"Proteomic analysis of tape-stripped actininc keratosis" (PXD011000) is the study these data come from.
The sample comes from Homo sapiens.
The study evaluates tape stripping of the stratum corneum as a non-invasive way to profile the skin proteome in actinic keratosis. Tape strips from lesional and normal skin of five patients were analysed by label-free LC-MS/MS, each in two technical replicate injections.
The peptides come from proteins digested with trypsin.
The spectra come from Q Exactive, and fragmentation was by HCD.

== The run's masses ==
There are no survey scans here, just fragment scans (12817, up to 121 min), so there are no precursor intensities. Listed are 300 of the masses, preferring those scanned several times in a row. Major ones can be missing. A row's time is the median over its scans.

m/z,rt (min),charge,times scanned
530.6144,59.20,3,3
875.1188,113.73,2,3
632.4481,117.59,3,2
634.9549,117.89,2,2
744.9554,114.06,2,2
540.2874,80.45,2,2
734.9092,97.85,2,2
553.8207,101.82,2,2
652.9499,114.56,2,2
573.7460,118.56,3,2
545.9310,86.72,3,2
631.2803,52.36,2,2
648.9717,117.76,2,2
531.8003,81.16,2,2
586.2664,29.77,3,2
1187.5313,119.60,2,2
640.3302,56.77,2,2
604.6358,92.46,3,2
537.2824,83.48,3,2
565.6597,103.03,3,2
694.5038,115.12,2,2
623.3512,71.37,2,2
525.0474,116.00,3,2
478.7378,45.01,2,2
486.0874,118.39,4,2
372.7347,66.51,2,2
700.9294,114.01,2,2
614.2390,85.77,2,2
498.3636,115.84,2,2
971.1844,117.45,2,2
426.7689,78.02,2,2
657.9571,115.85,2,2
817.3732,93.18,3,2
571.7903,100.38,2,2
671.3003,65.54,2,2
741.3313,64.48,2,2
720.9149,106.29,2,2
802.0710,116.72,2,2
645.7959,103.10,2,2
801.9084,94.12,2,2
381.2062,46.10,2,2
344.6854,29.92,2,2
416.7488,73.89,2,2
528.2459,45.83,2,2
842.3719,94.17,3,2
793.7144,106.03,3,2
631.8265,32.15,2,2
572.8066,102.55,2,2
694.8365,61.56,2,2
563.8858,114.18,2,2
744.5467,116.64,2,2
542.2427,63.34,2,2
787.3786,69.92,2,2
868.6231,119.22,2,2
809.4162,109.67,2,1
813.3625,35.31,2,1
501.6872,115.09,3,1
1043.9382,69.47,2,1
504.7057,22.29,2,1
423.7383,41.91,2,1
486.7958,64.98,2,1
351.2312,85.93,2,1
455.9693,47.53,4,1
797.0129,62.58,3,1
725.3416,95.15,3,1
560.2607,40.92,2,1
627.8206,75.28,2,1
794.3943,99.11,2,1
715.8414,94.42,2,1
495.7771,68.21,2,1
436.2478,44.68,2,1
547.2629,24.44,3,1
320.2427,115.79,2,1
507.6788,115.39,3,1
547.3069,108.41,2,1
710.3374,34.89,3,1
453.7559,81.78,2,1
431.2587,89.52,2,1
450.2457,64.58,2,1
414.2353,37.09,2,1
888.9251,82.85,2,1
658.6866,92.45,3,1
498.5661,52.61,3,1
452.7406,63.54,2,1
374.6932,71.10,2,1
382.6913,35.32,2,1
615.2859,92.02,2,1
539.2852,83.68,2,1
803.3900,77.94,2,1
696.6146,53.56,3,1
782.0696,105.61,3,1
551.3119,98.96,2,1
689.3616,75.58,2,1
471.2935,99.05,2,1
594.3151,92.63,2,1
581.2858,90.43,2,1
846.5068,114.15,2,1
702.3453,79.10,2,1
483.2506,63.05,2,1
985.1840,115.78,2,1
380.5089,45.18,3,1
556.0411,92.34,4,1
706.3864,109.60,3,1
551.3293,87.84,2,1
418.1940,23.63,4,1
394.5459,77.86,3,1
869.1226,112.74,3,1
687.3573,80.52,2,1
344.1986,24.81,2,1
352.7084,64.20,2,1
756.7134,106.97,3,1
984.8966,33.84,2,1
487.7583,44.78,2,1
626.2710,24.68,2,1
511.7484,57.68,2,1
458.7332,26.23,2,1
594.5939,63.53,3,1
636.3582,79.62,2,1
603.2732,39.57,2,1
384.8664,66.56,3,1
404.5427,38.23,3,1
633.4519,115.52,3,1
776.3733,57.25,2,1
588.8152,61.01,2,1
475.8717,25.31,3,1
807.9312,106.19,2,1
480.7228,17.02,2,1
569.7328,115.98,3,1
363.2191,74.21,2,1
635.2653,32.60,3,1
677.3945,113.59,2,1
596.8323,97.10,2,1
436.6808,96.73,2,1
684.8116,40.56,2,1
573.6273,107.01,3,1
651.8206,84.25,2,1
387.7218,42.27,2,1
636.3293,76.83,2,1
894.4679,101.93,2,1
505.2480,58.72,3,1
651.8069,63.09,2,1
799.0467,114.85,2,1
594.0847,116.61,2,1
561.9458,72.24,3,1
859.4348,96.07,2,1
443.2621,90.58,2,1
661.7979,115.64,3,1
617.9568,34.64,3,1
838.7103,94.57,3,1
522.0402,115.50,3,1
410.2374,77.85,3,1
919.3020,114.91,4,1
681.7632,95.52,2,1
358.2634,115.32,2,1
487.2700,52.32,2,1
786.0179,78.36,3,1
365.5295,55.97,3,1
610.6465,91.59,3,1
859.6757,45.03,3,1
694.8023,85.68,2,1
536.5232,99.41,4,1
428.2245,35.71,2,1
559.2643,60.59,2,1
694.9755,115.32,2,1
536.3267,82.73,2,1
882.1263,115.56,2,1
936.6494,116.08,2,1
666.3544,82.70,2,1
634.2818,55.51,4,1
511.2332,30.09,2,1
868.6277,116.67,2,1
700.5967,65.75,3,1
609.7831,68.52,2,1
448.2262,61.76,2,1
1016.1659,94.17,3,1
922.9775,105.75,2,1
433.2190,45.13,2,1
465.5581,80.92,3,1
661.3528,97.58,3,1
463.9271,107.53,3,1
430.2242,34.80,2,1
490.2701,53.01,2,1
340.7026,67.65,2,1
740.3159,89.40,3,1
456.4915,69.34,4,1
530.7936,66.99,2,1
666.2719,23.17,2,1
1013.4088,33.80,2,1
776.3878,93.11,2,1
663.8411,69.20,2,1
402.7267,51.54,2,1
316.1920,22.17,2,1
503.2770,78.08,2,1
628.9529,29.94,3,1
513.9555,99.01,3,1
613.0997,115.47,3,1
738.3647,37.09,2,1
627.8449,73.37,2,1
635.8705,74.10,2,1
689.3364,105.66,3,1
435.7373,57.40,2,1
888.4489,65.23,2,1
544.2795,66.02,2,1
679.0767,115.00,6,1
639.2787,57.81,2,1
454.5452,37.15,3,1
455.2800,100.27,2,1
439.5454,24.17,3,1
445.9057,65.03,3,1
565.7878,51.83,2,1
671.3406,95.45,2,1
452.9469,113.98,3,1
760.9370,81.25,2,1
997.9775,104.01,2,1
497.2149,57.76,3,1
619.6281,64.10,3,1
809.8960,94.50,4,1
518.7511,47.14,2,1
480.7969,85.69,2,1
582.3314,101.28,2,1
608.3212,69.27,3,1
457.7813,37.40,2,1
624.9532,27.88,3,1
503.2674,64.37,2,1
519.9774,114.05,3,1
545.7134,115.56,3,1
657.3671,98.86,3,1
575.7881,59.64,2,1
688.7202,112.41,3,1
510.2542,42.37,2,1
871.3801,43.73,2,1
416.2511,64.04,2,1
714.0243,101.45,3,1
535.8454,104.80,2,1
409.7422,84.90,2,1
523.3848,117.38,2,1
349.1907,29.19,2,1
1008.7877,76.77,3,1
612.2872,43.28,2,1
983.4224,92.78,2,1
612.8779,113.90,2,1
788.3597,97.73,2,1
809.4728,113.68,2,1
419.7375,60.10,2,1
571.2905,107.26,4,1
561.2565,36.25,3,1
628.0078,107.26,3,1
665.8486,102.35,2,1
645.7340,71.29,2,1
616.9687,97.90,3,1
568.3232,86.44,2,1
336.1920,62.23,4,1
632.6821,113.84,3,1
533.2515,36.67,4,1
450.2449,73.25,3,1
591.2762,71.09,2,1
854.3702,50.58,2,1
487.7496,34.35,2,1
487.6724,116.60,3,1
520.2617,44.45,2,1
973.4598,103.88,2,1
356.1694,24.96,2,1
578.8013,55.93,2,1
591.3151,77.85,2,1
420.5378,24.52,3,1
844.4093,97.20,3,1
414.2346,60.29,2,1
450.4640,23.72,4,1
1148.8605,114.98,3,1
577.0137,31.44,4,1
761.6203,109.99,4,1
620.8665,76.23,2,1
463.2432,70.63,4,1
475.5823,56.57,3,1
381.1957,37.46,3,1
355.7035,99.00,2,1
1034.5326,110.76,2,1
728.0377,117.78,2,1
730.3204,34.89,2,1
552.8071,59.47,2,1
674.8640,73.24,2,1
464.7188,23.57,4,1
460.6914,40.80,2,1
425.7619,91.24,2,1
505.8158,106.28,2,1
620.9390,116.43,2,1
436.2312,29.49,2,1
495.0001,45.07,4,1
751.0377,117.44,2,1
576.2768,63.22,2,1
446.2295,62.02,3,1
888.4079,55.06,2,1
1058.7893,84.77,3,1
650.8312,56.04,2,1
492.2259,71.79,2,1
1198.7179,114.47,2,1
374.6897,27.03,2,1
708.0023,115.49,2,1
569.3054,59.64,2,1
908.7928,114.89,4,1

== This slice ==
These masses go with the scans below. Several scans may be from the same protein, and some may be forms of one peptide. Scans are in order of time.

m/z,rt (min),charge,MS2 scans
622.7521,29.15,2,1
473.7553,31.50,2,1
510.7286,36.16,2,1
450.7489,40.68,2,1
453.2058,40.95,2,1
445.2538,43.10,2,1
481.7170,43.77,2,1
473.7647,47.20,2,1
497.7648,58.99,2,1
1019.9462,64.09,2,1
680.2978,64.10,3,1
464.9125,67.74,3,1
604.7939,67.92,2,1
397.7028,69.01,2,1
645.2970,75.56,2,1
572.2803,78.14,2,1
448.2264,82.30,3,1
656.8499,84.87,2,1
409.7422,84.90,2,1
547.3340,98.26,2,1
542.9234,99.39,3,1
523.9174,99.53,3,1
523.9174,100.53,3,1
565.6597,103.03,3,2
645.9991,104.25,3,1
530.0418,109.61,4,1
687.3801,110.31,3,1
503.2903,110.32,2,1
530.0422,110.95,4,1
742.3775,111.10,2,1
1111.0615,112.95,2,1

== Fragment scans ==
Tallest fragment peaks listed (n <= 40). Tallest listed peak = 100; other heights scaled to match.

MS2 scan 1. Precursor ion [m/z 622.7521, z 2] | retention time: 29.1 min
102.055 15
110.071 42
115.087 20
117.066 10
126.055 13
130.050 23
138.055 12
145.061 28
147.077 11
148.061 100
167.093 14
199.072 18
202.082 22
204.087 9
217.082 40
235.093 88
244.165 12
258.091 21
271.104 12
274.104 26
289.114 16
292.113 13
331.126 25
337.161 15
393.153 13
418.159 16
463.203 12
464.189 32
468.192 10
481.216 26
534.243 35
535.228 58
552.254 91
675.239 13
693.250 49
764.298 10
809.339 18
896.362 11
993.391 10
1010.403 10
Peaks accounted for: y1 +Q[Deamidated] at 148.061, y2 +S at 235.093, y3 +G at 292.113, y7 at 693.250, y8 +A at 764.298, b5 at 481.216, b6 +A at 552.254, b8 +PC[Carbamidomethyl] at 809.339, b9 +S at 896.362, b11 +GG at 1010.403, y1-H2O at 130.050, y2-H2O at 217.082, y3-H2O at 274.104, y4-H2O at 331.126, y5-H2O at 418.159, y7-H2O at 675.239, b2-NH3 at 199.072, b4-NH3 at 393.153, b5-H2O at 463.203, b5-NH3 at 464.189, b6-H2O at 534.243, b6-NH3 at 535.228, b10-H2O^2+ at 468.192, b11-NH3 at 993.391, internal SG-CO at 117.066, internal SG at 145.061, internal SGG at 202.082, internal PC[Carbamidomethyl] at 258.091, internal SGGS at 289.114, internal HGAA at 337.161, imm(H) at 110.071
Putative peptide: QSHGAAPC[Carbamidomethyl]SGGSQ[Deamidated]
Reliability: 99%
Protein: Protein S100-A7 (S100A7, P31151) (or a close relative)

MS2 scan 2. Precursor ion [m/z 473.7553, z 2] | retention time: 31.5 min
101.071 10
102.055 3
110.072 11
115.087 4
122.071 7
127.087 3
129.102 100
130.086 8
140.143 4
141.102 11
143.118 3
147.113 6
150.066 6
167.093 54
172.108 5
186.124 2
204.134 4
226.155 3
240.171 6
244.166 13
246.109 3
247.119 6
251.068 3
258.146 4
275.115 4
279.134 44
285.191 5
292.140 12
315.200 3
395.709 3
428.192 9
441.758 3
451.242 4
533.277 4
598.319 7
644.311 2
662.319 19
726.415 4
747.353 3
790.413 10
Peaks accounted for: y1 +K at 147.113, y2 +P at 244.166, y3 +A at 315.200, y5 +AM[Oxidation] at 533.277, y6 +E at 662.319, y7 +K at 790.413, y7^2+ at 395.709, b2 +[Carbamidomethyl]-VK at 285.191, y1-NH3 at 130.086, y2-H2O at 226.155, y6-CH4SO at 598.319, y6-H2O at 644.311, y7-CH4SO at 726.415, a1 at 129.102, p-CH4SO^2+ at 441.758, internal KE at 258.146, imm(E) at 102.055
Putative peptide: [Carbamidomethyl]-VKEAM[Oxidation]APK
Reliability: 90%
Protein: Beta-casein (CSN2, P02666, Bos taurus), a common contaminant

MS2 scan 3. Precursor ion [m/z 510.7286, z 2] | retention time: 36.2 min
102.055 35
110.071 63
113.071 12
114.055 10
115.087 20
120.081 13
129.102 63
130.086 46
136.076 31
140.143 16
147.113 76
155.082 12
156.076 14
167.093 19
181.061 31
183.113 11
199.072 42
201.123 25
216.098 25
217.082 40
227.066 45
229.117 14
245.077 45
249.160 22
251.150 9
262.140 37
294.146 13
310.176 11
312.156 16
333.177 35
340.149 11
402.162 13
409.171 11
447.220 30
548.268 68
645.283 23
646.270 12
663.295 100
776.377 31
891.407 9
Peaks accounted for: y1 +K at 147.113, y2 +D at 262.140, y3 +A at 333.177, y4 +N at 447.220, y5 +T at 548.268, y6 +D at 663.295, y7 +L at 776.377, y8 +D at 891.407, b2 +ED at 245.077, y1-H2O at 129.102, y1-NH3 at 130.086, y6-H2O at 645.283, y6-NH3 at 646.270, b2-H2O at 227.066, b3-H2O at 340.149, a1 at 102.055, a2 at 217.082, internal DL-CO at 201.123, internal TN at 216.098, internal DL at 229.117, internal DTNA at 402.162
Putative peptide: EDLDTNADK
Reliability: 99%
Protein: Protein S100-A9 (S100A9, P06702)

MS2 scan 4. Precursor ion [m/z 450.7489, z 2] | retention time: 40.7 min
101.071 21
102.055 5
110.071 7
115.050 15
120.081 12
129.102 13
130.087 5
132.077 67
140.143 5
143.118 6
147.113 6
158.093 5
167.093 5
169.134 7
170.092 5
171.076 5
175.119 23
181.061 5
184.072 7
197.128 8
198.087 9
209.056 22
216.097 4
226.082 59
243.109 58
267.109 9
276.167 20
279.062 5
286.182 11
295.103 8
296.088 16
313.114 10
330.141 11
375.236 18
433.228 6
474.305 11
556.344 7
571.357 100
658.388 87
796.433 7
Peaks accounted for: y1 +R at 175.119, y2 +T at 276.167, y3 +V at 375.236, y4 +V at 474.305, y5 +P at 571.357, y5^2+ at 286.182, y6 +S at 658.388, b2 +NQ at 243.109, b3 +S at 330.141, y1-NH3 at 158.093, b2-NH3 at 226.082, b3-NH3 at 313.114, internal PV-CO at 169.134, internal PV at 197.128, internal QS-H2O at 198.087, internal QS at 216.097, imm(Q) at 101.071
Putative peptide: NQSPVVTR
Reliability: 99%
Protein: Secreted Ly-6/uPAR-related protein 1 (SLURP1, P55000)

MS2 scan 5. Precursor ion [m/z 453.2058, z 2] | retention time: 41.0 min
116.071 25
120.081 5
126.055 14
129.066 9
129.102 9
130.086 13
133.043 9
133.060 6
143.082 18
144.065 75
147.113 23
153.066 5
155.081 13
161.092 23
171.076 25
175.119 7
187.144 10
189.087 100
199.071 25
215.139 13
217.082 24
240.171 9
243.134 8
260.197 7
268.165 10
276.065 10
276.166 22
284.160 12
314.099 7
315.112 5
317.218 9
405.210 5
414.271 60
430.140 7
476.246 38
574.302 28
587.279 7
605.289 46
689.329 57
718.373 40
Peaks accounted for: y1 +K at 147.113, y2 +I at 260.197, y3 +G at 317.218, y4 +P at 414.271, y5 +C[Carbamidomethyl] at 574.302, y6 +D at 689.329, b2 +DT at 217.082, y1-H2O at 129.102, y1-NH3 at 130.086, b2-H2O at 199.071, b3-H2O at 314.099, a2 at 189.087, internal PG at 155.081, internal PGI at 268.165, internal DC[Carbamidomethyl] at 276.065, internal C[Carbamidomethyl]PG at 315.112, internal DC[Carbamidomethyl]PG at 430.140, imm(C(cam)) at 133.043
Putative peptide: DTDC[Carbamidomethyl]PGIK
Reliability: 99%
Protein: Elafin (PI3, P19957)

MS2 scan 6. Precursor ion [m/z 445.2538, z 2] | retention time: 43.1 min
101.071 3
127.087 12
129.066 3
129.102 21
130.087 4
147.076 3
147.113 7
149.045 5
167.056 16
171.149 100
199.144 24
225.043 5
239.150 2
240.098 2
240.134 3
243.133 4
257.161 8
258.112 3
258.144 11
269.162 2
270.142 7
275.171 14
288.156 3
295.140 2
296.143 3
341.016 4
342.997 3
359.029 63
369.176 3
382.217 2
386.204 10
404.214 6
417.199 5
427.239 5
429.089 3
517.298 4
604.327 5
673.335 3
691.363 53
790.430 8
Peaks accounted for: y1 +K at 147.113, y2 +Q at 275.171, y3 +E at 404.214, y4 +I at 517.298, y5 +S at 604.327, y6 +S at 691.363, y7 +V at 790.430, b2 +VV at 199.144, y1-H2O at 129.102, y1-NH3 at 130.087, y2-H2O at 257.161, y2-NH3 at 258.144, y3-H2O at 386.204, a2 at 171.149, internal IE at 243.133, internal SSI-H2O at 270.142, internal SSI at 288.156, internal SSIE at 417.199, imm(Q) at 101.071
Putative peptide: VVSSIEQK
Reliability: 99%
Protein: 14-3-3 protein zeta/delta (YWHAZ, P63104)

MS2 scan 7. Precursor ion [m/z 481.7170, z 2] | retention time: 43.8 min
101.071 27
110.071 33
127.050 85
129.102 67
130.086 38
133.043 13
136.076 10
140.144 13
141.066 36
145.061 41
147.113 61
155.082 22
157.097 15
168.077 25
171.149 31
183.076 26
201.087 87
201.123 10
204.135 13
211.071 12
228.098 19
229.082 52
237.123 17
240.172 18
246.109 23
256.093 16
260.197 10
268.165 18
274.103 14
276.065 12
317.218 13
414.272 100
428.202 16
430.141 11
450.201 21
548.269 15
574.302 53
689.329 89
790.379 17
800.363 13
Against scan 5, this peptide measures about 57.02 Da heavier. The peaks in common include scan 5's y1, y2, y3, y4, y5 and y6. Moved by the same mass: that scan's b2 to 274.103.
Peaks accounted for: y1 +K at 147.113, y2 +I at 260.197, y3 +G at 317.218, y4 +P at 414.272, y5 +C[Carbamidomethyl] at 574.302, y6 +D at 689.329, y7 +T at 790.379, b2 +[Carbamidomethyl]-DT at 274.103, y1-H2O at 129.102, y1-NH3 at 130.086, b2-H2O at 256.093, a1 at 145.061, a2 at 246.109, internal PGI at 268.165, internal DC[Carbamidomethyl]PG at 430.141, imm(C(cam)) at 133.043
Putative peptide: [Carbamidomethyl]-DTDC[Carbamidomethyl]PGIK
Reliability: 85%
Protein: Elafin (PI3, P19957)

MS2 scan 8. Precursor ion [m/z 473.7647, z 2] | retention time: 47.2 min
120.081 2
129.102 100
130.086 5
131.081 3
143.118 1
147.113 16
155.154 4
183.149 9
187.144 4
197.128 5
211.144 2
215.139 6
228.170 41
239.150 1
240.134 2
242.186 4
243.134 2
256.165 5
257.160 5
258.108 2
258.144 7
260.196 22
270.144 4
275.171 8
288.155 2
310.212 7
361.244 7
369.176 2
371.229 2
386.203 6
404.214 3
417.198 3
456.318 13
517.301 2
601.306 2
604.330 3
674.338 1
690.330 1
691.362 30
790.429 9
Relative to scan 6, the neutral mass is about 57.02 Da heavier. Shared peaks include that scan's y1, y2, y3, y4, y5, y6 and y7. Shifted by that mass: scan 6's b2 to 256.165.
Peaks accounted for: y1 +K at 147.113, y2 +Q at 275.171, y3 +E at 404.214, y4 +I at 517.301, y5 +S at 604.330, y6 +S at 691.362, y7 +V at 790.429, b2 +[Carbamidomethyl]-VV at 256.165, y1-NH3 at 130.086, y2-H2O at 257.160, y2-NH3 at 258.144, y3-H2O at 386.203, y6-NH3 at 674.338, a1 at 129.102, a2 at 228.170, internal IE-CO at 215.139, internal IE at 243.134, internal EQ at 258.108, internal SSI-H2O at 270.144, internal SSI at 288.155, internal SSIE at 417.198
Putative peptide: [Carbamidomethyl]-VVSSIEQK
Reliability: 90%
Protein: 14-3-3 protein zeta/delta (YWHAZ, P63104)

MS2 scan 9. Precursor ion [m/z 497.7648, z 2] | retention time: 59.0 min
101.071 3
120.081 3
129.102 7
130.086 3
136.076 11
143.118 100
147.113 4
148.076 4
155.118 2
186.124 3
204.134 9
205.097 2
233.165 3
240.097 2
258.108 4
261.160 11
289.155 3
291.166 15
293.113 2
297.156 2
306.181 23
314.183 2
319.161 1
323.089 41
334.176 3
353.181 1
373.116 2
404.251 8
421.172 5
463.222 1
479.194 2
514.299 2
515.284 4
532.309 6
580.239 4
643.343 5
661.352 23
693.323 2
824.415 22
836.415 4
Peaks accounted for: y1 +K at 147.113, y2 +G at 204.134, y3 +S at 291.166, y4 +L at 404.251, y5 +Q at 532.309, y6 +E at 661.352, y7 +Y at 824.415, b2 +[Carbamidomethyl]-LY at 334.176, b3 +E at 463.222, y1-H2O at 129.102, y1-NH3 at 130.086, y2-H2O at 186.124, y5-H2O at 514.299, y5-NH3 at 515.284, y6-H2O at 643.343, a1 at 143.118, a2 at 306.181, internal EQ-H2O at 240.097, internal EQ at 258.108, internal YE at 293.113, internal YEQ at 421.172, imm(Q) at 101.071, imm(Y) at 136.076
Putative peptide: [Carbamidomethyl]-LYEQLSGK
Reliability: 85%
Protein: Phosphatidylethanolamine-binding protein 1 (PEBP1, P30086)

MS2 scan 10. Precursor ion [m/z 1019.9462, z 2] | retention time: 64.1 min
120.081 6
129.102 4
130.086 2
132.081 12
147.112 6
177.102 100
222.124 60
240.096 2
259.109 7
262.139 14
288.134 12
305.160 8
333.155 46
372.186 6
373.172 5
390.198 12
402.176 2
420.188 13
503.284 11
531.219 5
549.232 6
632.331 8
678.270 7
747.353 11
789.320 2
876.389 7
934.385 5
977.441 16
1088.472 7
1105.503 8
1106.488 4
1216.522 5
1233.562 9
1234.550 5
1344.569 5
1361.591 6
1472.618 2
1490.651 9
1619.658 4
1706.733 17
Peaks accounted for: y1 +K at 147.112, y2 +D at 262.139, y3 +Q at 390.198, y4 +L at 503.284, y5 +E at 632.331, y6 +D at 747.353, y7 +E at 876.389, y8 +T at 977.441, y9 +Q at 1105.503, y10 +Q at 1233.562, y11 +Q at 1361.591, y12 +E at 1490.651, y14 +SE at 1706.733, b2 +[Carbamidomethyl]-FQ at 333.155, b3 +S at 420.188, b4 +E at 549.232, b5 +E at 678.270, b7 +QQ at 934.385, y1-H2O at 129.102, y1-NH3 at 130.086, y3-H2O at 372.186, y3-NH3 at 373.172, y9-NH3 at 1088.472, y10-NH3 at 1216.522, y11-NH3 at 1344.569, b3-H2O at 402.176, b4-H2O at 531.219, a1 at 177.102, a2 at 305.160, imm(F) at 120.081
Putative peptide: [Carbamidomethyl]-FQSEEQQQTEDELQDK
Reliability: 70%
Protein: Beta-casein (CSN2, P02666, Bos taurus), a common contaminant, if the peptide is right

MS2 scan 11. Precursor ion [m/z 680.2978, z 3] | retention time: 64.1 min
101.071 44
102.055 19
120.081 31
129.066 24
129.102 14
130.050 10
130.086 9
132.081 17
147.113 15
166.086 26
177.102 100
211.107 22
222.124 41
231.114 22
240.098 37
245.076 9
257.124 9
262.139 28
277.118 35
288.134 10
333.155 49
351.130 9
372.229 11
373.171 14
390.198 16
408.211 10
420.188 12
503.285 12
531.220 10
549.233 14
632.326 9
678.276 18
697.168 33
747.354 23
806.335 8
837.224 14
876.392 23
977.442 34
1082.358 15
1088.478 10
Peaks accounted for: y1 +K at 147.113, y2 +D at 262.139, y3 +Q at 390.198, y4 +L at 503.285, y5 +E at 632.326, y6 +D at 747.354, y7 +E at 876.392, y8 +T at 977.442, b2 +[Carbamidomethyl]-FQ at 333.155, b3 +S at 420.188, b4 +E at 549.233, b5 +E at 678.276, b6 +Q at 806.335, y1-H2O at 129.102, y1-NH3 at 130.086, y3-NH3 at 373.171, y9-NH3 at 1088.478, b4-H2O at 531.220, a1 at 177.102, internal ED at 245.076, internal QQ at 257.124, imm(Q) at 101.071, imm(E) at 102.055, imm(F) at 120.081
Putative peptide: [Carbamidomethyl]-FQSEEQQQTEDELQDK
Reliability: 70%
Protein: Beta-casein (CSN2, P02666, Bos taurus), a common contaminant, if the peptide is right

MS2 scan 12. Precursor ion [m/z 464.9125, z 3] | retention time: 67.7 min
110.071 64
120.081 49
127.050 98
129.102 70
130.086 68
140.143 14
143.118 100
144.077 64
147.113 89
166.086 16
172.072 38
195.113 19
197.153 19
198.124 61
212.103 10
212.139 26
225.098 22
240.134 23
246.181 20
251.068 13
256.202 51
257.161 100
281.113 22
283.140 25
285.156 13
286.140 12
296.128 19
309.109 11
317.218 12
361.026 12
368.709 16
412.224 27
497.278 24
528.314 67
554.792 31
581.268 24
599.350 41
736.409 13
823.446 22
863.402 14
Peaks accounted for: y1 +K at 147.113, y2 +V at 246.181, y3 +A at 317.218, y5 +PN at 528.314, y6 +A at 599.350, y7 +H at 736.409, y7^2+ at 368.709, y8 +S at 823.446, y8^2+ at 412.224, y10^2+ +GI at 497.278, y11^2+ +D at 554.792, b1 +[Carbamidomethyl]-N at 172.072, b2 +L at 285.156, y1-H2O at 129.102, y1-NH3 at 130.086, a1 at 144.077, a2 at 257.161, internal PN at 212.103, internal SH at 225.098, internal APN at 283.140, internal LDG at 286.140, imm(H) at 110.071
Putative peptide: [Carbamidomethyl]-NLDGISHAPNAVK
Reliability: 90%
Protein: Gamma-glutamyl hydrolase (GGH, Q92820)

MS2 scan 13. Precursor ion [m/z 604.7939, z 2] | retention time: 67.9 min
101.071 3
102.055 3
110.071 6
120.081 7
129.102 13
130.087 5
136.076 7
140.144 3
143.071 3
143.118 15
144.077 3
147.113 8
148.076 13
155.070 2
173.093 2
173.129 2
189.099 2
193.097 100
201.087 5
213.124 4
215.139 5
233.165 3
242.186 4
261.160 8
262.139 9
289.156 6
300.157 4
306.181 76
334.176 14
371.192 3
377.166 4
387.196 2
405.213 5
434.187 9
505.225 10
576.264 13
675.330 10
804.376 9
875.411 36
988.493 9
Peaks accounted for: y1 +K at 147.113, y2 +D at 262.139, y3 +D at 377.166, y4 +G at 434.187, y5 +A at 505.225, y6 +A at 576.264, y7 +V at 675.330, y8 +E at 804.376, y9 +A at 875.411, y10 +L at 988.493, b2 +[Carbamidomethyl]-YL at 334.176, b3 +A at 405.213, y1-H2O at 129.102, y1-NH3 at 130.087, a1 at 193.097, a2 at 306.181, internal AE-CO at 173.093, internal AE at 201.087, internal AEV at 300.157, internal AEVA at 371.192, imm(E) at 102.055, imm(Y) at 136.076
Putative peptide: [Carbamidomethyl]-YLAEVAAGDDK
Reliability: 85%
Protein: 14-3-3 protein zeta/delta (YWHAZ, P63104)

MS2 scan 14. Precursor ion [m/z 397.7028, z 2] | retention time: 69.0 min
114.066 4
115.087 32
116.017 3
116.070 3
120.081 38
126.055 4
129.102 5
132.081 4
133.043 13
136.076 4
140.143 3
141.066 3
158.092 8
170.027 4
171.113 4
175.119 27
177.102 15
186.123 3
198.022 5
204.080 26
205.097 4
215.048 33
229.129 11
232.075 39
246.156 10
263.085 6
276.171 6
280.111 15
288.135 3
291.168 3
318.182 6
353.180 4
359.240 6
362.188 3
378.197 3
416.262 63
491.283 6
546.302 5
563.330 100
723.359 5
Peaks accounted for: y1 +R at 175.119, y2 +A at 246.156, y3 +L at 359.240, y4 +G at 416.262, y5 +F at 563.330, y6 +C[Carbamidomethyl] at 723.359, y6^2+ at 362.188, b2 +AC[Carbamidomethyl] at 232.075, y1-NH3 at 158.092, y2-NH3 at 229.129, y5-NH3 at 546.302, a2 at 204.080, internal GL at 171.113, internal FG-CO at 177.102, internal FG at 205.097, internal FGL at 318.182, imm(F) at 120.081, imm(C(cam)) at 133.043
Putative peptide: AC[Carbamidomethyl]FGLAR
Reliability: 99%
Protein: Arginase-1 (ARG1, P05089)

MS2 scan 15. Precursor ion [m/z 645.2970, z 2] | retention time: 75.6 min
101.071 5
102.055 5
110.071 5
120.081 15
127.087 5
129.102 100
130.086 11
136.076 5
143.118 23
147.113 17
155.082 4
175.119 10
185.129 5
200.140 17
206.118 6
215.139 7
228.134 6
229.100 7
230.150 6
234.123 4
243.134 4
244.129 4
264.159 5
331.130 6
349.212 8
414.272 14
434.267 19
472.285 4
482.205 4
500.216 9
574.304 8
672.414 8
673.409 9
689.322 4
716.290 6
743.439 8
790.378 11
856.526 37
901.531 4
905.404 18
Against scan 7, this peptide measures about 327.16 Da heavier. The peaks in common include scan 7's y1, y4, y5, y6 and y7.
Peaks accounted for: y1 +K at 147.113, y4 +PGI at 414.272, y5 +C[Carbamidomethyl] at 574.304, y6 +D at 689.322, y7 +T at 790.378, y8 +D at 905.404, b4 at 500.216, b6 +TD at 716.290, y1-H2O at 129.102, y1-NH3 at 130.086, b4-H2O at 482.205, a2 at 229.100
Putative peptide: C[Pyro-carbamidomethyl]LKDTDC[Carbamidomethyl]PGIK
Reliability: 70%
Protein: Elafin (PI3, P19957), if the peptide is right

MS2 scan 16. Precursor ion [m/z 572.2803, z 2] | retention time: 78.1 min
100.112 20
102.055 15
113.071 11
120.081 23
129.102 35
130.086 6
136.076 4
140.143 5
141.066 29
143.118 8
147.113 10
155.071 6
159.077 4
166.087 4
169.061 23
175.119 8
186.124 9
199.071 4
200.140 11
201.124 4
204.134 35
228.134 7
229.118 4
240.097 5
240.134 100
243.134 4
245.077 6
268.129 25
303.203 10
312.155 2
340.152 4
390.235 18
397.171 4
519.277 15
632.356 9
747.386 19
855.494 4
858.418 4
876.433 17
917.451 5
Peaks accounted for: y1 +K at 147.113, y2 +G at 204.134, y3 +V at 303.203, y4 +S at 390.235, y5 +E at 519.277, y6 +L at 632.356, y7 +D at 747.386, y8 +E at 876.433, b2 +D[Dehydrated]A at 169.061, b3 +V at 268.129, b4 +E at 397.171, y1-H2O at 129.102, y1-NH3 at 130.086, y2-H2O at 186.124, y8-H2O at 858.418, a2 at 141.066, a3 at 240.134, internal VE-CO at 201.124, internal VE at 229.118, internal LE at 243.134, internal ED at 245.077, imm(E) at 102.055
Putative peptide: D[Dehydrated]AVEDLESVGK
Reliability: 90%
Protein: Dermcidin (DCD, P81605)

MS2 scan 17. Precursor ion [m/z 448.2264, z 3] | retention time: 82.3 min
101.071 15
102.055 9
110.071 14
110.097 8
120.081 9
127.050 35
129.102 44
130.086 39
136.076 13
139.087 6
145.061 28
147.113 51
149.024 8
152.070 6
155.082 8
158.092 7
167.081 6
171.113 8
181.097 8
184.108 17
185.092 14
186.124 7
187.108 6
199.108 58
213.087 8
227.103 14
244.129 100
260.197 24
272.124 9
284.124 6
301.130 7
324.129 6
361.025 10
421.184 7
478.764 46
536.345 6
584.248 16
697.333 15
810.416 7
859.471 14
Peaks accounted for: y1 +K at 147.113, y2 +L at 260.197, y4 +YI at 536.345, y7 +GEH at 859.471, y8^2+ +P at 478.764, b2 +[Carbamidomethyl]-DV at 272.124, y1-H2O at 129.102, y1-NH3 at 130.086, a1 at 145.061, a2 at 244.129, internal PG at 155.082, internal DP-CO at 185.092, internal DP at 213.087, internal PGE at 284.124, internal HY at 301.130, internal GEH at 324.129, internal PGEH at 421.184, internal PGEHY at 584.248, internal PGEHYI at 697.333, imm(E) at 102.055, imm(H) at 110.071, imm(Y) at 136.076
Putative peptide: [Carbamidomethyl]-DVDPGEHYILK
Reliability: 65%
Also possible: D[Carbamidomethyl]VDPGEHYILK (5%)
Positional isomers that this scan does not fully resolve.
Protein: Arginase-1 (ARG1, P05089), if the peptide is right

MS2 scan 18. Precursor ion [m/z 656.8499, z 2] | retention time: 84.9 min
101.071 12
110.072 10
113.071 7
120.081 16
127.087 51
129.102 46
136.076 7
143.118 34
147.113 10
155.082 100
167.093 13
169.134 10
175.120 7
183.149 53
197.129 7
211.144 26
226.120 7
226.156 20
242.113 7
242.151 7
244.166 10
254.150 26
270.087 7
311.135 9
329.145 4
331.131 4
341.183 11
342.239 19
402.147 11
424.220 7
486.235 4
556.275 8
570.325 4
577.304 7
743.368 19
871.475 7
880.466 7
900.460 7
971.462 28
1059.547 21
Peaks accounted for: y3 +PII at 342.239, y7 at 743.368, y8 +K at 871.475, y10 +ST at 1059.547, b2 +GP at 155.082, b3 +V at 254.150, b4 +S at 341.183, b6 +TK at 570.325, b10 at 971.462, b10^2+ at 486.235, b5-H2O at 424.220, a2 at 127.087, a3 at 226.156, internal PV-CO at 169.134, internal PI-CO at 183.149, internal PV at 197.129, internal PI at 211.144, internal PGS at 242.113, internal PGSC[Carbamidomethyl] at 402.147
Putative peptide: GPVSTKPGSC[Carbamidomethyl]PII
Reliability: 99%
Protein: Elafin (PI3, P19957)

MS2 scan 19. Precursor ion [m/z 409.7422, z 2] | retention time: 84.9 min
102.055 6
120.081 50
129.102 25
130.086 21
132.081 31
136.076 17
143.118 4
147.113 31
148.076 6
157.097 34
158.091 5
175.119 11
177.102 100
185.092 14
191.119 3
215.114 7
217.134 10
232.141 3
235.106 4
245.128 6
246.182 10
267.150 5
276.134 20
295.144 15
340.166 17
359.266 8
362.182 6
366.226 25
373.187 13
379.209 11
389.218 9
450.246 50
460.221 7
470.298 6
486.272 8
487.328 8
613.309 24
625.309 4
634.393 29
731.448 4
Peaks accounted for: y1 +K at 147.113, y2 +V at 246.182, y3 +I at 359.266, y4 +Q at 487.328, y5 +F at 634.393, y6 +P at 731.448, y6^2+ at 366.226, b2 +SP at 185.092, b4 +FQ at 460.221, y1-H2O at 129.102, y1-NH3 at 130.086, y4-NH3 at 470.298, a2 at 157.097, internal PFQ at 373.187, internal FQI at 389.218, internal PFQI at 486.272, imm(F) at 120.081
Putative peptide: SPFQIVK
Reliability: 99%
Protein: Arginase-1 (ARG1, P05089)

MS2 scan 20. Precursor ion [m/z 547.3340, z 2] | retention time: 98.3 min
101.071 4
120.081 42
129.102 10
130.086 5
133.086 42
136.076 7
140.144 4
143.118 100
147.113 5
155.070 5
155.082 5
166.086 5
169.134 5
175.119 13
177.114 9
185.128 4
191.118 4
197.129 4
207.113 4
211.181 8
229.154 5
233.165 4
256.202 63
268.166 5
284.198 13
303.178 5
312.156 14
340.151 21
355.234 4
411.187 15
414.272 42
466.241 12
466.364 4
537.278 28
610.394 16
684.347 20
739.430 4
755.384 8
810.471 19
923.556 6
Peaks accounted for: y1 +K at 147.113, y4 +PGI at 414.272, y6 +PV at 610.394, y7 +E at 739.430, y8 +A at 810.471, y9 +L at 923.556, b2 +[Carbamidomethyl]-LL at 284.198, b3 +A at 355.234, y1-H2O at 129.102, y1-NH3 at 130.086, a1 at 143.118, a2 at 256.202, internal PG at 155.082, internal PV-CO at 169.134, internal LA at 185.128, internal PV at 197.129, internal PGI at 268.166
Putative peptide: [Carbamidomethyl]-LLAEPVPGIK
Reliability: 85%
Protein: Ubiquitin-conjugating enzyme E2 N (UBE2N, P61088) (or a close relative)

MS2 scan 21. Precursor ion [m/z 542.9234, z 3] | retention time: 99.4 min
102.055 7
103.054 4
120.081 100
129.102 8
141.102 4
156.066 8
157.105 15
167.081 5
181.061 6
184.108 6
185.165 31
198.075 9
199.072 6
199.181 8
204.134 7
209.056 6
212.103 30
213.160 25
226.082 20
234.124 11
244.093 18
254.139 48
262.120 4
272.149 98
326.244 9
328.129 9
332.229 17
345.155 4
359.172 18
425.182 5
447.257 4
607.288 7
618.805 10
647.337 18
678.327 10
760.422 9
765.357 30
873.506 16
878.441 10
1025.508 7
Peaks accounted for: y2 +K[Carbamidomethyl]K at 332.229, y3 +D at 447.257, y4 +C[Carbamidomethyl] at 607.288, y5 +A at 678.327, y6 +S at 765.357, y7 +L at 878.441, y8 +F at 1025.508, y10^2+ +PN at 618.805, b2 +EN at 244.093, y1-H2O at 129.102, b2-H2O at 226.082, a1 at 102.055, internal NFP at 359.172, imm(F) at 120.081
Putative peptide: ENFPNFLSAC[Carbamidomethyl]DK[Carbamidomethyl]K
Reliability: 40%
Also possible: ENFPNFLSAC[Carbamidomethyl]DKK[Carbamidomethyl] (35%)
Positional isomers that this scan does not fully resolve.
Protein: Protein S100-A7 (S100A7, P31151) (or a close relative), if the peptide is right

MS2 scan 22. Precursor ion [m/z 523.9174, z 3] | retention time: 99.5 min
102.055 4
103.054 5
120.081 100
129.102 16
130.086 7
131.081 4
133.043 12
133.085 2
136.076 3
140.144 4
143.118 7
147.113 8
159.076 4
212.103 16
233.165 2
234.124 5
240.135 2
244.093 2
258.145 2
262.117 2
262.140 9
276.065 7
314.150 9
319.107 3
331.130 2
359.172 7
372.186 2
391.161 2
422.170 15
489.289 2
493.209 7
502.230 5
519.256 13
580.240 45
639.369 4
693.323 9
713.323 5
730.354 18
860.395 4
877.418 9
Peaks accounted for: y1 +K at 147.113, y2 +D at 262.140, y3 +C[Carbamidomethyl] at 422.170, y4 +A at 493.209, y5 +S at 580.240, y6 +L at 693.323, b2 +KE at 258.145, b3 +N at 372.186, b4 +F at 519.256, b6 +PN at 730.354, b7 +F at 877.418, y1-H2O at 129.102, y1-NH3 at 130.086, b2-H2O at 240.135, b4-NH3 at 502.230, b6-NH3 at 713.323, b7-NH3 at 860.395, internal SA-CO at 131.081, internal SA at 159.076, internal PN at 212.103, internal NF-CO at 234.124, internal EN at 244.093, internal NF at 262.117, internal C[Carbamidomethyl]D at 276.065, internal SAC[Carbamidomethyl] at 319.107, internal NFP at 359.172, internal ENF at 391.161, imm(E) at 102.055, imm(F) at 120.081, imm(C(cam)) at 133.043
Putative peptide: KENFPNFLSAC[Carbamidomethyl]DK
Reliability: 99%
Protein: Protein S100-A7 (S100A7, P31151) (or a close relative)

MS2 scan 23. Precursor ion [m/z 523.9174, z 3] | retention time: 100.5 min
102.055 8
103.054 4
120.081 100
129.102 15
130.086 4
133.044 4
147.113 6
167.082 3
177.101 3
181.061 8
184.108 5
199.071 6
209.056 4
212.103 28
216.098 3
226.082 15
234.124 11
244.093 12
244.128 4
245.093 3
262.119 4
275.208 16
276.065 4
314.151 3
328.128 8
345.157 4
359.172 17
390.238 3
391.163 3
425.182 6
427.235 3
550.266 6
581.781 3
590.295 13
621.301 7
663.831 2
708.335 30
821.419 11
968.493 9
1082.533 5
Peaks accounted for: y1 +K at 147.113, y2 +K at 275.208, y3 +D at 390.238, y4 +C[Carbamidomethyl] at 550.266, y5 +A at 621.301, y6 +S at 708.335, y7 +L at 821.419, y8 +F at 968.493, y9 +N at 1082.533, y10^2+ +P at 590.295, y11^2+ +F at 663.831, b2 +EN at 244.093, b3 +F at 391.163, y1-H2O at 129.102, y1-NH3 at 130.086, y10-NH3^2+ at 581.781, b2-H2O at 226.082, a1 at 102.055, a2 at 216.098, internal PN-CO at 184.108, internal PN at 212.103, internal NF-CO at 234.124, internal DK at 244.128, internal NF at 262.119, internal C[Carbamidomethyl]D at 276.065, internal NFP at 359.172, imm(F) at 120.081, imm(C(cam)) at 133.044
Putative peptide: ENFPNFLSAC[Carbamidomethyl]DKK
Reliability: 99%
Protein: Protein S100-A7 (S100A7, P31151) (or a close relative)

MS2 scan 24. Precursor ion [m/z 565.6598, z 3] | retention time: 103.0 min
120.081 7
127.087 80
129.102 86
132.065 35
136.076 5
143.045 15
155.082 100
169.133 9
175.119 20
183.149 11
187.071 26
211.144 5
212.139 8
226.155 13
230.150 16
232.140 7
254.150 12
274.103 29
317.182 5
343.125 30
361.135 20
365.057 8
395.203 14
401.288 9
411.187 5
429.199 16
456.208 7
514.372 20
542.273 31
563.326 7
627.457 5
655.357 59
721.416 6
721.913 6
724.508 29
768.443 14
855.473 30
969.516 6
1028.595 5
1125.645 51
Against scan 18, the neutral mass is about 382.27 Da heavier. Recurring here: scan 18's b2 and b3. Shifted by that mass: that scan's y3 to 724.508 (y6 here), y7 to 1125.645 (y10 here).
Peaks accounted for: y1 +R at 175.119, y3 +LI at 401.288, y4 +I at 514.372, y5 +I at 627.457, y6 +P at 724.508, y9 +GSC[Carbamidomethyl] at 1028.595, y10 +P at 1125.645, y10^2+ at 563.326, y13^2+ +STK at 721.416, b2 +GP at 155.082, b3 +V at 254.150, a2 at 127.087, a3 at 226.155, internal PI-CO at 183.149, internal PI at 211.144, internal TK-H2O at 212.139, internal TK at 230.150, internal STK at 317.182, y13^2+ iso1 at 721.913
Putative peptide: GPVSTKPGSC[Carbamidomethyl]PIILIR
Reliability: 99%
Protein: Elafin (PI3, P19957)

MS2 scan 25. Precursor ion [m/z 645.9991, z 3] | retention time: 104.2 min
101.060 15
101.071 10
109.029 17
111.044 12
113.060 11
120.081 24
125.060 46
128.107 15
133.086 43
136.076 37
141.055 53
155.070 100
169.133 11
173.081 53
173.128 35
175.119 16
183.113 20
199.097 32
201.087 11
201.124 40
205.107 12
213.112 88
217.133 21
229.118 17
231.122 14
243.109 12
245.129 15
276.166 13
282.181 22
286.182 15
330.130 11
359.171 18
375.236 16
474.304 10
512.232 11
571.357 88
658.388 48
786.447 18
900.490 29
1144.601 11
Relative to scan 4, this peptide measures about 1035.49 Da heavier. Recurring here: scan 4's y1, y2, y3, y4, y5, y5^2+ and y6.
Peaks accounted for: y1 +R at 175.119, y2 +T at 276.166, y3 +V at 375.236, y4 +V at 474.304, y5 +P at 571.357, y5^2+ at 286.182, y6 +S at 658.388, y7 +Q at 786.447, y8 +N at 900.490, y10 +PF at 1144.601, b2 +VT at 201.124, b2-H2O at 183.113, b3-H2O at 282.181, a2 at 173.128, internal EA at 201.087, internal PF-CO at 217.133, internal VE at 229.118, internal NQ at 243.109, internal PF at 245.129, internal EAE at 330.130, internal PFN at 359.171, imm(Q) at 101.071, imm(F) at 120.081, imm(Y) at 136.076
Putative peptide: VTVEAEYPFNQSPVVTR
Reliability: 99%
Protein: Secreted Ly-6/uPAR-related protein 1 (SLURP1, P55000)

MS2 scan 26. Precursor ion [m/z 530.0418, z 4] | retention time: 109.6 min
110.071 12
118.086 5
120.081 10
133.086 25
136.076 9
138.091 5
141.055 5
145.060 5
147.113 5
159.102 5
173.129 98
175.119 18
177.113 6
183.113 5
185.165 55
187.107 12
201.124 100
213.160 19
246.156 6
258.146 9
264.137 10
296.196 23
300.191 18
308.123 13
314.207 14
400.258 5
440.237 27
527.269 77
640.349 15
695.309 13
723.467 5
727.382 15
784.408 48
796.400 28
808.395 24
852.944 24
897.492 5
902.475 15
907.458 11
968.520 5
Peaks accounted for: y1 +R at 175.119, y2 +A at 246.156, y4 +GH at 440.237, y5 +S at 527.269, y5^2+ at 264.137, y6 +I at 640.349, y7 +S at 727.382, y8 +G at 784.408, y9 +I at 897.492, y10 +A at 968.520, y16^2+ at 796.400, y17^2+ +L at 852.944, y18^2+ +V at 902.475, b2 +IS at 201.124, b3 +L at 314.207, b2-H2O at 183.113, b3-H2O at 296.196, a2 at 173.129, internal GS at 145.060, internal LV-CO at 185.165, internal LV at 213.160, internal IGS at 258.146, internal SLV at 300.191, imm(H) at 110.071
Putative peptide: ISLVLGGDH[Carbamidomethyl]SLAIGSISGHAR
Reliability: 65%
Also possible: ISLVLGGD[Carbamidomethyl]HSLAIGSISGHAR (5%)
Positional isomers that this scan does not fully resolve.
Protein: Arginase-1 (ARG1, P05089), if the peptide is right

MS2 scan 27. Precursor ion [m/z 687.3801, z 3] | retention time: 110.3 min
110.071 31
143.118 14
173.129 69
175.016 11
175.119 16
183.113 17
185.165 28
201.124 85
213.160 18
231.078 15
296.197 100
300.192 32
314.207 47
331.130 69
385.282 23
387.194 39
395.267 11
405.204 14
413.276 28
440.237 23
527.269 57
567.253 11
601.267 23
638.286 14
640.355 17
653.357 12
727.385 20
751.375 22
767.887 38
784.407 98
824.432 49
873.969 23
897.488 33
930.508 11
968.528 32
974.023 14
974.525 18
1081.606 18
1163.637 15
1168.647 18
Peaks accounted for: y1 +R at 175.119, y4 +GHA at 440.237, y5 +S at 527.269, y6 +I at 640.355, y7 +S at 727.385, y8 +G at 784.407, y9 +I at 897.488, y10 +A at 968.528, y11 +L at 1081.606, y12 +S at 1168.647, y13^2+ +H at 653.357, y16^2+ +GGD at 767.887, y17^2+ +L at 824.432, y18^2+ +V at 873.969, y19^2+ +L at 930.508, y20^2+ +S at 974.023, b2 +IS at 201.124, b3 +L at 314.207, b4 +V at 413.276, b12 at 1163.637, b2-H2O at 183.113, b3-H2O at 296.197, b4-H2O at 395.267, a2 at 173.129, a4 at 385.282, internal LV-CO at 185.165, internal LV at 213.160, internal SLV at 300.192, imm(H) at 110.071, y20^2+ iso1 at 974.525
Putative peptide: ISLVLGGDHSLAIGSISGHAR
Reliability: 99%
Protein: Arginase-1 (ARG1, P05089)

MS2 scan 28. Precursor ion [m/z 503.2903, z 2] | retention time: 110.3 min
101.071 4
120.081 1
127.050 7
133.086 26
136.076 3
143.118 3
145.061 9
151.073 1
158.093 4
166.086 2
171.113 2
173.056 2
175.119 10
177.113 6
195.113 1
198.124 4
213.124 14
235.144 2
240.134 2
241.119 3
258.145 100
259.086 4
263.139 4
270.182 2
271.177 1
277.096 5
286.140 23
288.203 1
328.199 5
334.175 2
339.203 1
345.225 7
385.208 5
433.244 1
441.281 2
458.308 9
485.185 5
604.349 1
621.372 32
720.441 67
Peaks accounted for: y1 +R at 175.119, y2 +L at 288.203, y3 +G at 345.225, y4 +I at 458.308, y5 +Y at 621.372, y6 +V at 720.441, b1 +[Carbamidomethyl]-D at 173.056, b2 +I at 286.140, b3 +V at 385.208, y1-NH3 at 158.093, y2-NH3 at 271.177, y3-NH3 at 328.199, y4-NH3 at 441.281, y5-NH3 at 604.349, a1 at 145.061, a2 at 258.145, internal IG-CO at 143.118, internal IG at 171.113, internal VY-CO at 235.144, internal VY at 263.139, internal YIG at 334.175, internal VYIG at 433.244, imm(Y) at 136.076
Putative peptide: [Carbamidomethyl]-DIVYIGLR
Reliability: 85%
Protein: Arginase-1 (ARG1, P05089)

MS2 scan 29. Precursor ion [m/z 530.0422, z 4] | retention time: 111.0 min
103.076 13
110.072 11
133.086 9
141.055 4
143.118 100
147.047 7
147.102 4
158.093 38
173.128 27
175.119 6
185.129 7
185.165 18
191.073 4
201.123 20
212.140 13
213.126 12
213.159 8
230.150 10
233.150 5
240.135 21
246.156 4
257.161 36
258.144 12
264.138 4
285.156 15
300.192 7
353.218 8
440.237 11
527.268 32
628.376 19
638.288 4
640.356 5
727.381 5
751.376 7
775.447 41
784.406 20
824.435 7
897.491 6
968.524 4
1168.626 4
Compared with scan 27, this peptide measures about 57.02 Da heavier. The peaks in common include that scan's y4, y5, y6, y7, y8, y9, y10 and y17^2+. Moved by the same mass: scan 27's b2 to 258.144.
Peaks accounted for: y1 +R at 175.119, y2 +A at 246.156, y4 +GH at 440.237, y5 +S at 527.268, y5^2+ at 264.138, y6 +I at 640.356, y7 +S at 727.381, y8 +G at 784.406, y9 +I at 897.491, y10 +A at 968.524, y17^2+ at 824.435, b2 +[Carbamidomethyl]-IS at 258.144, y1-NH3 at 158.093, b2-H2O at 240.135, b3-H2O at 353.218, a1 at 143.118, a2 at 230.150, internal SL-CO at 173.128, internal LA at 185.129, internal LV-CO at 185.165, internal SL at 201.123, internal LV at 213.159, internal SLV at 300.192, imm(H) at 110.072
Putative peptide: [Carbamidomethyl]-ISLVLGGDHSLAIGSISGHAR
Reliability: 70%
Protein: Arginase-1 (ARG1, P05089), if the peptide is right

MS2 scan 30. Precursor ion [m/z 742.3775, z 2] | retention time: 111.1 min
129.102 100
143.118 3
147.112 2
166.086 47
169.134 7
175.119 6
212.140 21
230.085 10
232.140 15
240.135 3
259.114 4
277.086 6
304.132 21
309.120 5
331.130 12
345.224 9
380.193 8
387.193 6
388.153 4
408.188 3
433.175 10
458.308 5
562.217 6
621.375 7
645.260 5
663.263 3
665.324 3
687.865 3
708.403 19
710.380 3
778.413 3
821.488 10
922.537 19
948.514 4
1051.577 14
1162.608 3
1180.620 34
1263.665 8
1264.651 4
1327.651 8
Peaks accounted for: y1 +R at 175.119, y2 +G at 232.140, y3 +L at 345.224, y4 +L at 458.308, y5 +Y at 621.375, y6 +S at 708.403, y7 +L at 821.488, y8 +T at 922.537, y9 +E at 1051.577, y10 +E at 1180.620, y11 +M[Oxidation] at 1327.651, b2 +[Carbamidomethyl]-VM[Oxidation] at 304.132, b3 +E at 433.175, b4 +E at 562.217, b5 +T at 663.263, y10-H2O at 1162.608, y11-CH4SO at 1263.665, b2-CH4SO at 240.135, b5-H2O at 645.260, a1 at 129.102, p-CH4SO^2+ at 710.380, internal M[Oxidation]E at 277.086
Putative peptide: [Carbamidomethyl]-VM[Oxidation]EETLSYLLGR
Reliability: 85%
Protein: Arginase-1 (ARG1, P05089)

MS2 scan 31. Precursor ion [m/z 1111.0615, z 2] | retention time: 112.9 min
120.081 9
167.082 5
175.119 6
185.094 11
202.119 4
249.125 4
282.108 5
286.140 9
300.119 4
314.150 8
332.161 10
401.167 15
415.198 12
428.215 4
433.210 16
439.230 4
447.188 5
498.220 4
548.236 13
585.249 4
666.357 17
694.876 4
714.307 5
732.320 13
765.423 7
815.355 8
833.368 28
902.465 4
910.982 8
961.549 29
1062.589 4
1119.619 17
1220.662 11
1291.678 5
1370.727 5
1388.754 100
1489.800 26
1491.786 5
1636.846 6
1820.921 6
Peaks accounted for: y1 +R at 175.119, y3 +TY at 439.230, y6 +GGL at 666.357, y7 +V at 765.423, y9 +PV at 961.549, y10 +T at 1062.589, y11 +G at 1119.619, y12 +T at 1220.662, y14 +PA at 1388.754, y14^2+ at 694.876, y15 +T at 1489.800, y18^2+ +PSF at 910.982, b3 +DGL at 286.140, b4 +D at 401.167, b5 +P at 498.220, b6 +S at 585.249, b7 +F at 732.320, b8 +T at 833.368, y14-H2O at 1370.727, y18-NH3^2+ at 902.465, b7-H2O at 714.307, b8-H2O at 815.355, internal PS-H2O at 167.082, internal PS at 185.094, internal FT at 249.125, internal DPS-H2O at 282.108, internal DPS at 300.119, internal PSF-H2O at 314.150, internal PSF at 332.161, internal PATGT at 428.215, internal PSFT at 433.210, internal DPSF at 447.188, imm(F) at 120.081
Putative peptide: DGLDPSFTPATGTPVVGGLTYR
Reliability: 99%
Protein: Arginase-1 (ARG1, P05089)

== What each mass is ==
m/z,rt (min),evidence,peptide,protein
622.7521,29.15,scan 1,QSHGAAPC[Carbamidomethyl]SGGSQ[Deamidated],S100A7 (or a close relative)
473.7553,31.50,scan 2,[Carbamidomethyl]-VKEAM[Oxidation]APK,"CSN2 of Bos taurus, a contaminant"
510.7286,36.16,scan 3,EDLDTNADK,S100A9
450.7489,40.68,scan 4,NQSPVVTR,SLURP1
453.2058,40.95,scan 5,DTDC[Carbamidomethyl]PGIK,PI3
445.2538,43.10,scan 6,VVSSIEQK,YWHAZ
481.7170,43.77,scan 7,[Carbamidomethyl]-DTDC[Carbamidomethyl]PGIK,PI3
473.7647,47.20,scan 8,[Carbamidomethyl]-VVSSIEQK,YWHAZ
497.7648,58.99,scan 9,[Carbamidomethyl]-LYEQLSGK,PEBP1
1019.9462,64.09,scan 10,[Carbamidomethyl]-FQSEEQQQTEDELQDK (uncertain),"CSN2 of Bos taurus, a contaminant, if the peptide is right"
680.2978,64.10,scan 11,[Carbamidomethyl]-FQSEEQQQTEDELQDK (uncertain),"CSN2 of Bos taurus, a contaminant, if the peptide is right"
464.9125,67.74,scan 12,[Carbamidomethyl]-NLDGISHAPNAVK,GGH
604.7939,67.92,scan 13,[Carbamidomethyl]-YLAEVAAGDDK,YWHAZ
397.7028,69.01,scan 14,AC[Carbamidomethyl]FGLAR,ARG1
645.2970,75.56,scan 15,C[Pyro-carbamidomethyl]LKDTDC[Carbamidomethyl]PGIK (uncertain),"PI3, if the peptide is right"
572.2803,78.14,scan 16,D[Dehydrated]AVEDLESVGK,DCD
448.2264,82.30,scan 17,[Carbamidomethyl]-DVDPGEHYILK (uncertain),"ARG1, if the peptide is right"
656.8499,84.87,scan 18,GPVSTKPGSC[Carbamidomethyl]PII,PI3
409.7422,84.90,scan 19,SPFQIVK,ARG1
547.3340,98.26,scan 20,[Carbamidomethyl]-LLAEPVPGIK,UBE2N (or a close relative)
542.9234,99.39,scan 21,ENFPNFLSAC[Carbamidomethyl]DK[Carbamidomethyl]K (only a guess),"S100A7 (or a close relative), if the peptide is right"
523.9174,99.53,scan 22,KENFPNFLSAC[Carbamidomethyl]DK,S100A7 (or a close relative)
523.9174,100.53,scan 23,ENFPNFLSAC[Carbamidomethyl]DKK,S100A7 (or a close relative)
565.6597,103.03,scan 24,GPVSTKPGSC[Carbamidomethyl]PIILIR,PI3
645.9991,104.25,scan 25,VTVEAEYPFNQSPVVTR,SLURP1
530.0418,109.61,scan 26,ISLVLGGDH[Carbamidomethyl]SLAIGSISGHAR (uncertain),"ARG1, if the peptide is right"
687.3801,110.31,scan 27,ISLVLGGDHSLAIGSISGHAR,ARG1
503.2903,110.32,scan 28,[Carbamidomethyl]-DIVYIGLR,ARG1
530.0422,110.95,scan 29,[Carbamidomethyl]-ISLVLGGDHSLAIGSISGHAR (uncertain),"ARG1, if the peptide is right"
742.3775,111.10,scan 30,[Carbamidomethyl]-VM[Oxidation]EETLSYLLGR,ARG1
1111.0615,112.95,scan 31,DGLDPSFTPATGTPVVGGLTYR,ARG1

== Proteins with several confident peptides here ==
- Scans 1, 22 and 23: 3 peptides of Protein S100-A7 (S100A7, P31151). These scans cover residues 37-50 and 89-101 of its 101 residues. Each could also come from a close relative. Scan 21 may belong here too.
- Scans 4 and 25: 2 peptides of Secreted Ly-6/uPAR-related protein 1 (SLURP1, P55000). These scans cover residues 55-71 of its 103 residues.
- Scans 5, 7, 18 and 24: 3 peptides of Elafin (PI3, P19957). These scans cover residues 67-82 and 95-102 of its 117 residues. Scan 15 may belong here too.
- Scans 6, 8 and 13: 2 peptides of 14-3-3 protein zeta/delta (YWHAZ, P63104). These scans cover residues 61-68 and 128-138 of its 245 residues.
- Scans 14, 19, 27, 28, 30 and 31: 6 peptides of Arginase-1 (ARG1, P05089). These scans cover residues 62-68, 93-113, 173-180, 211-222, 234-255 and 302-308 of its 322 residues. Scans 17, 26 and 29 may belong here too.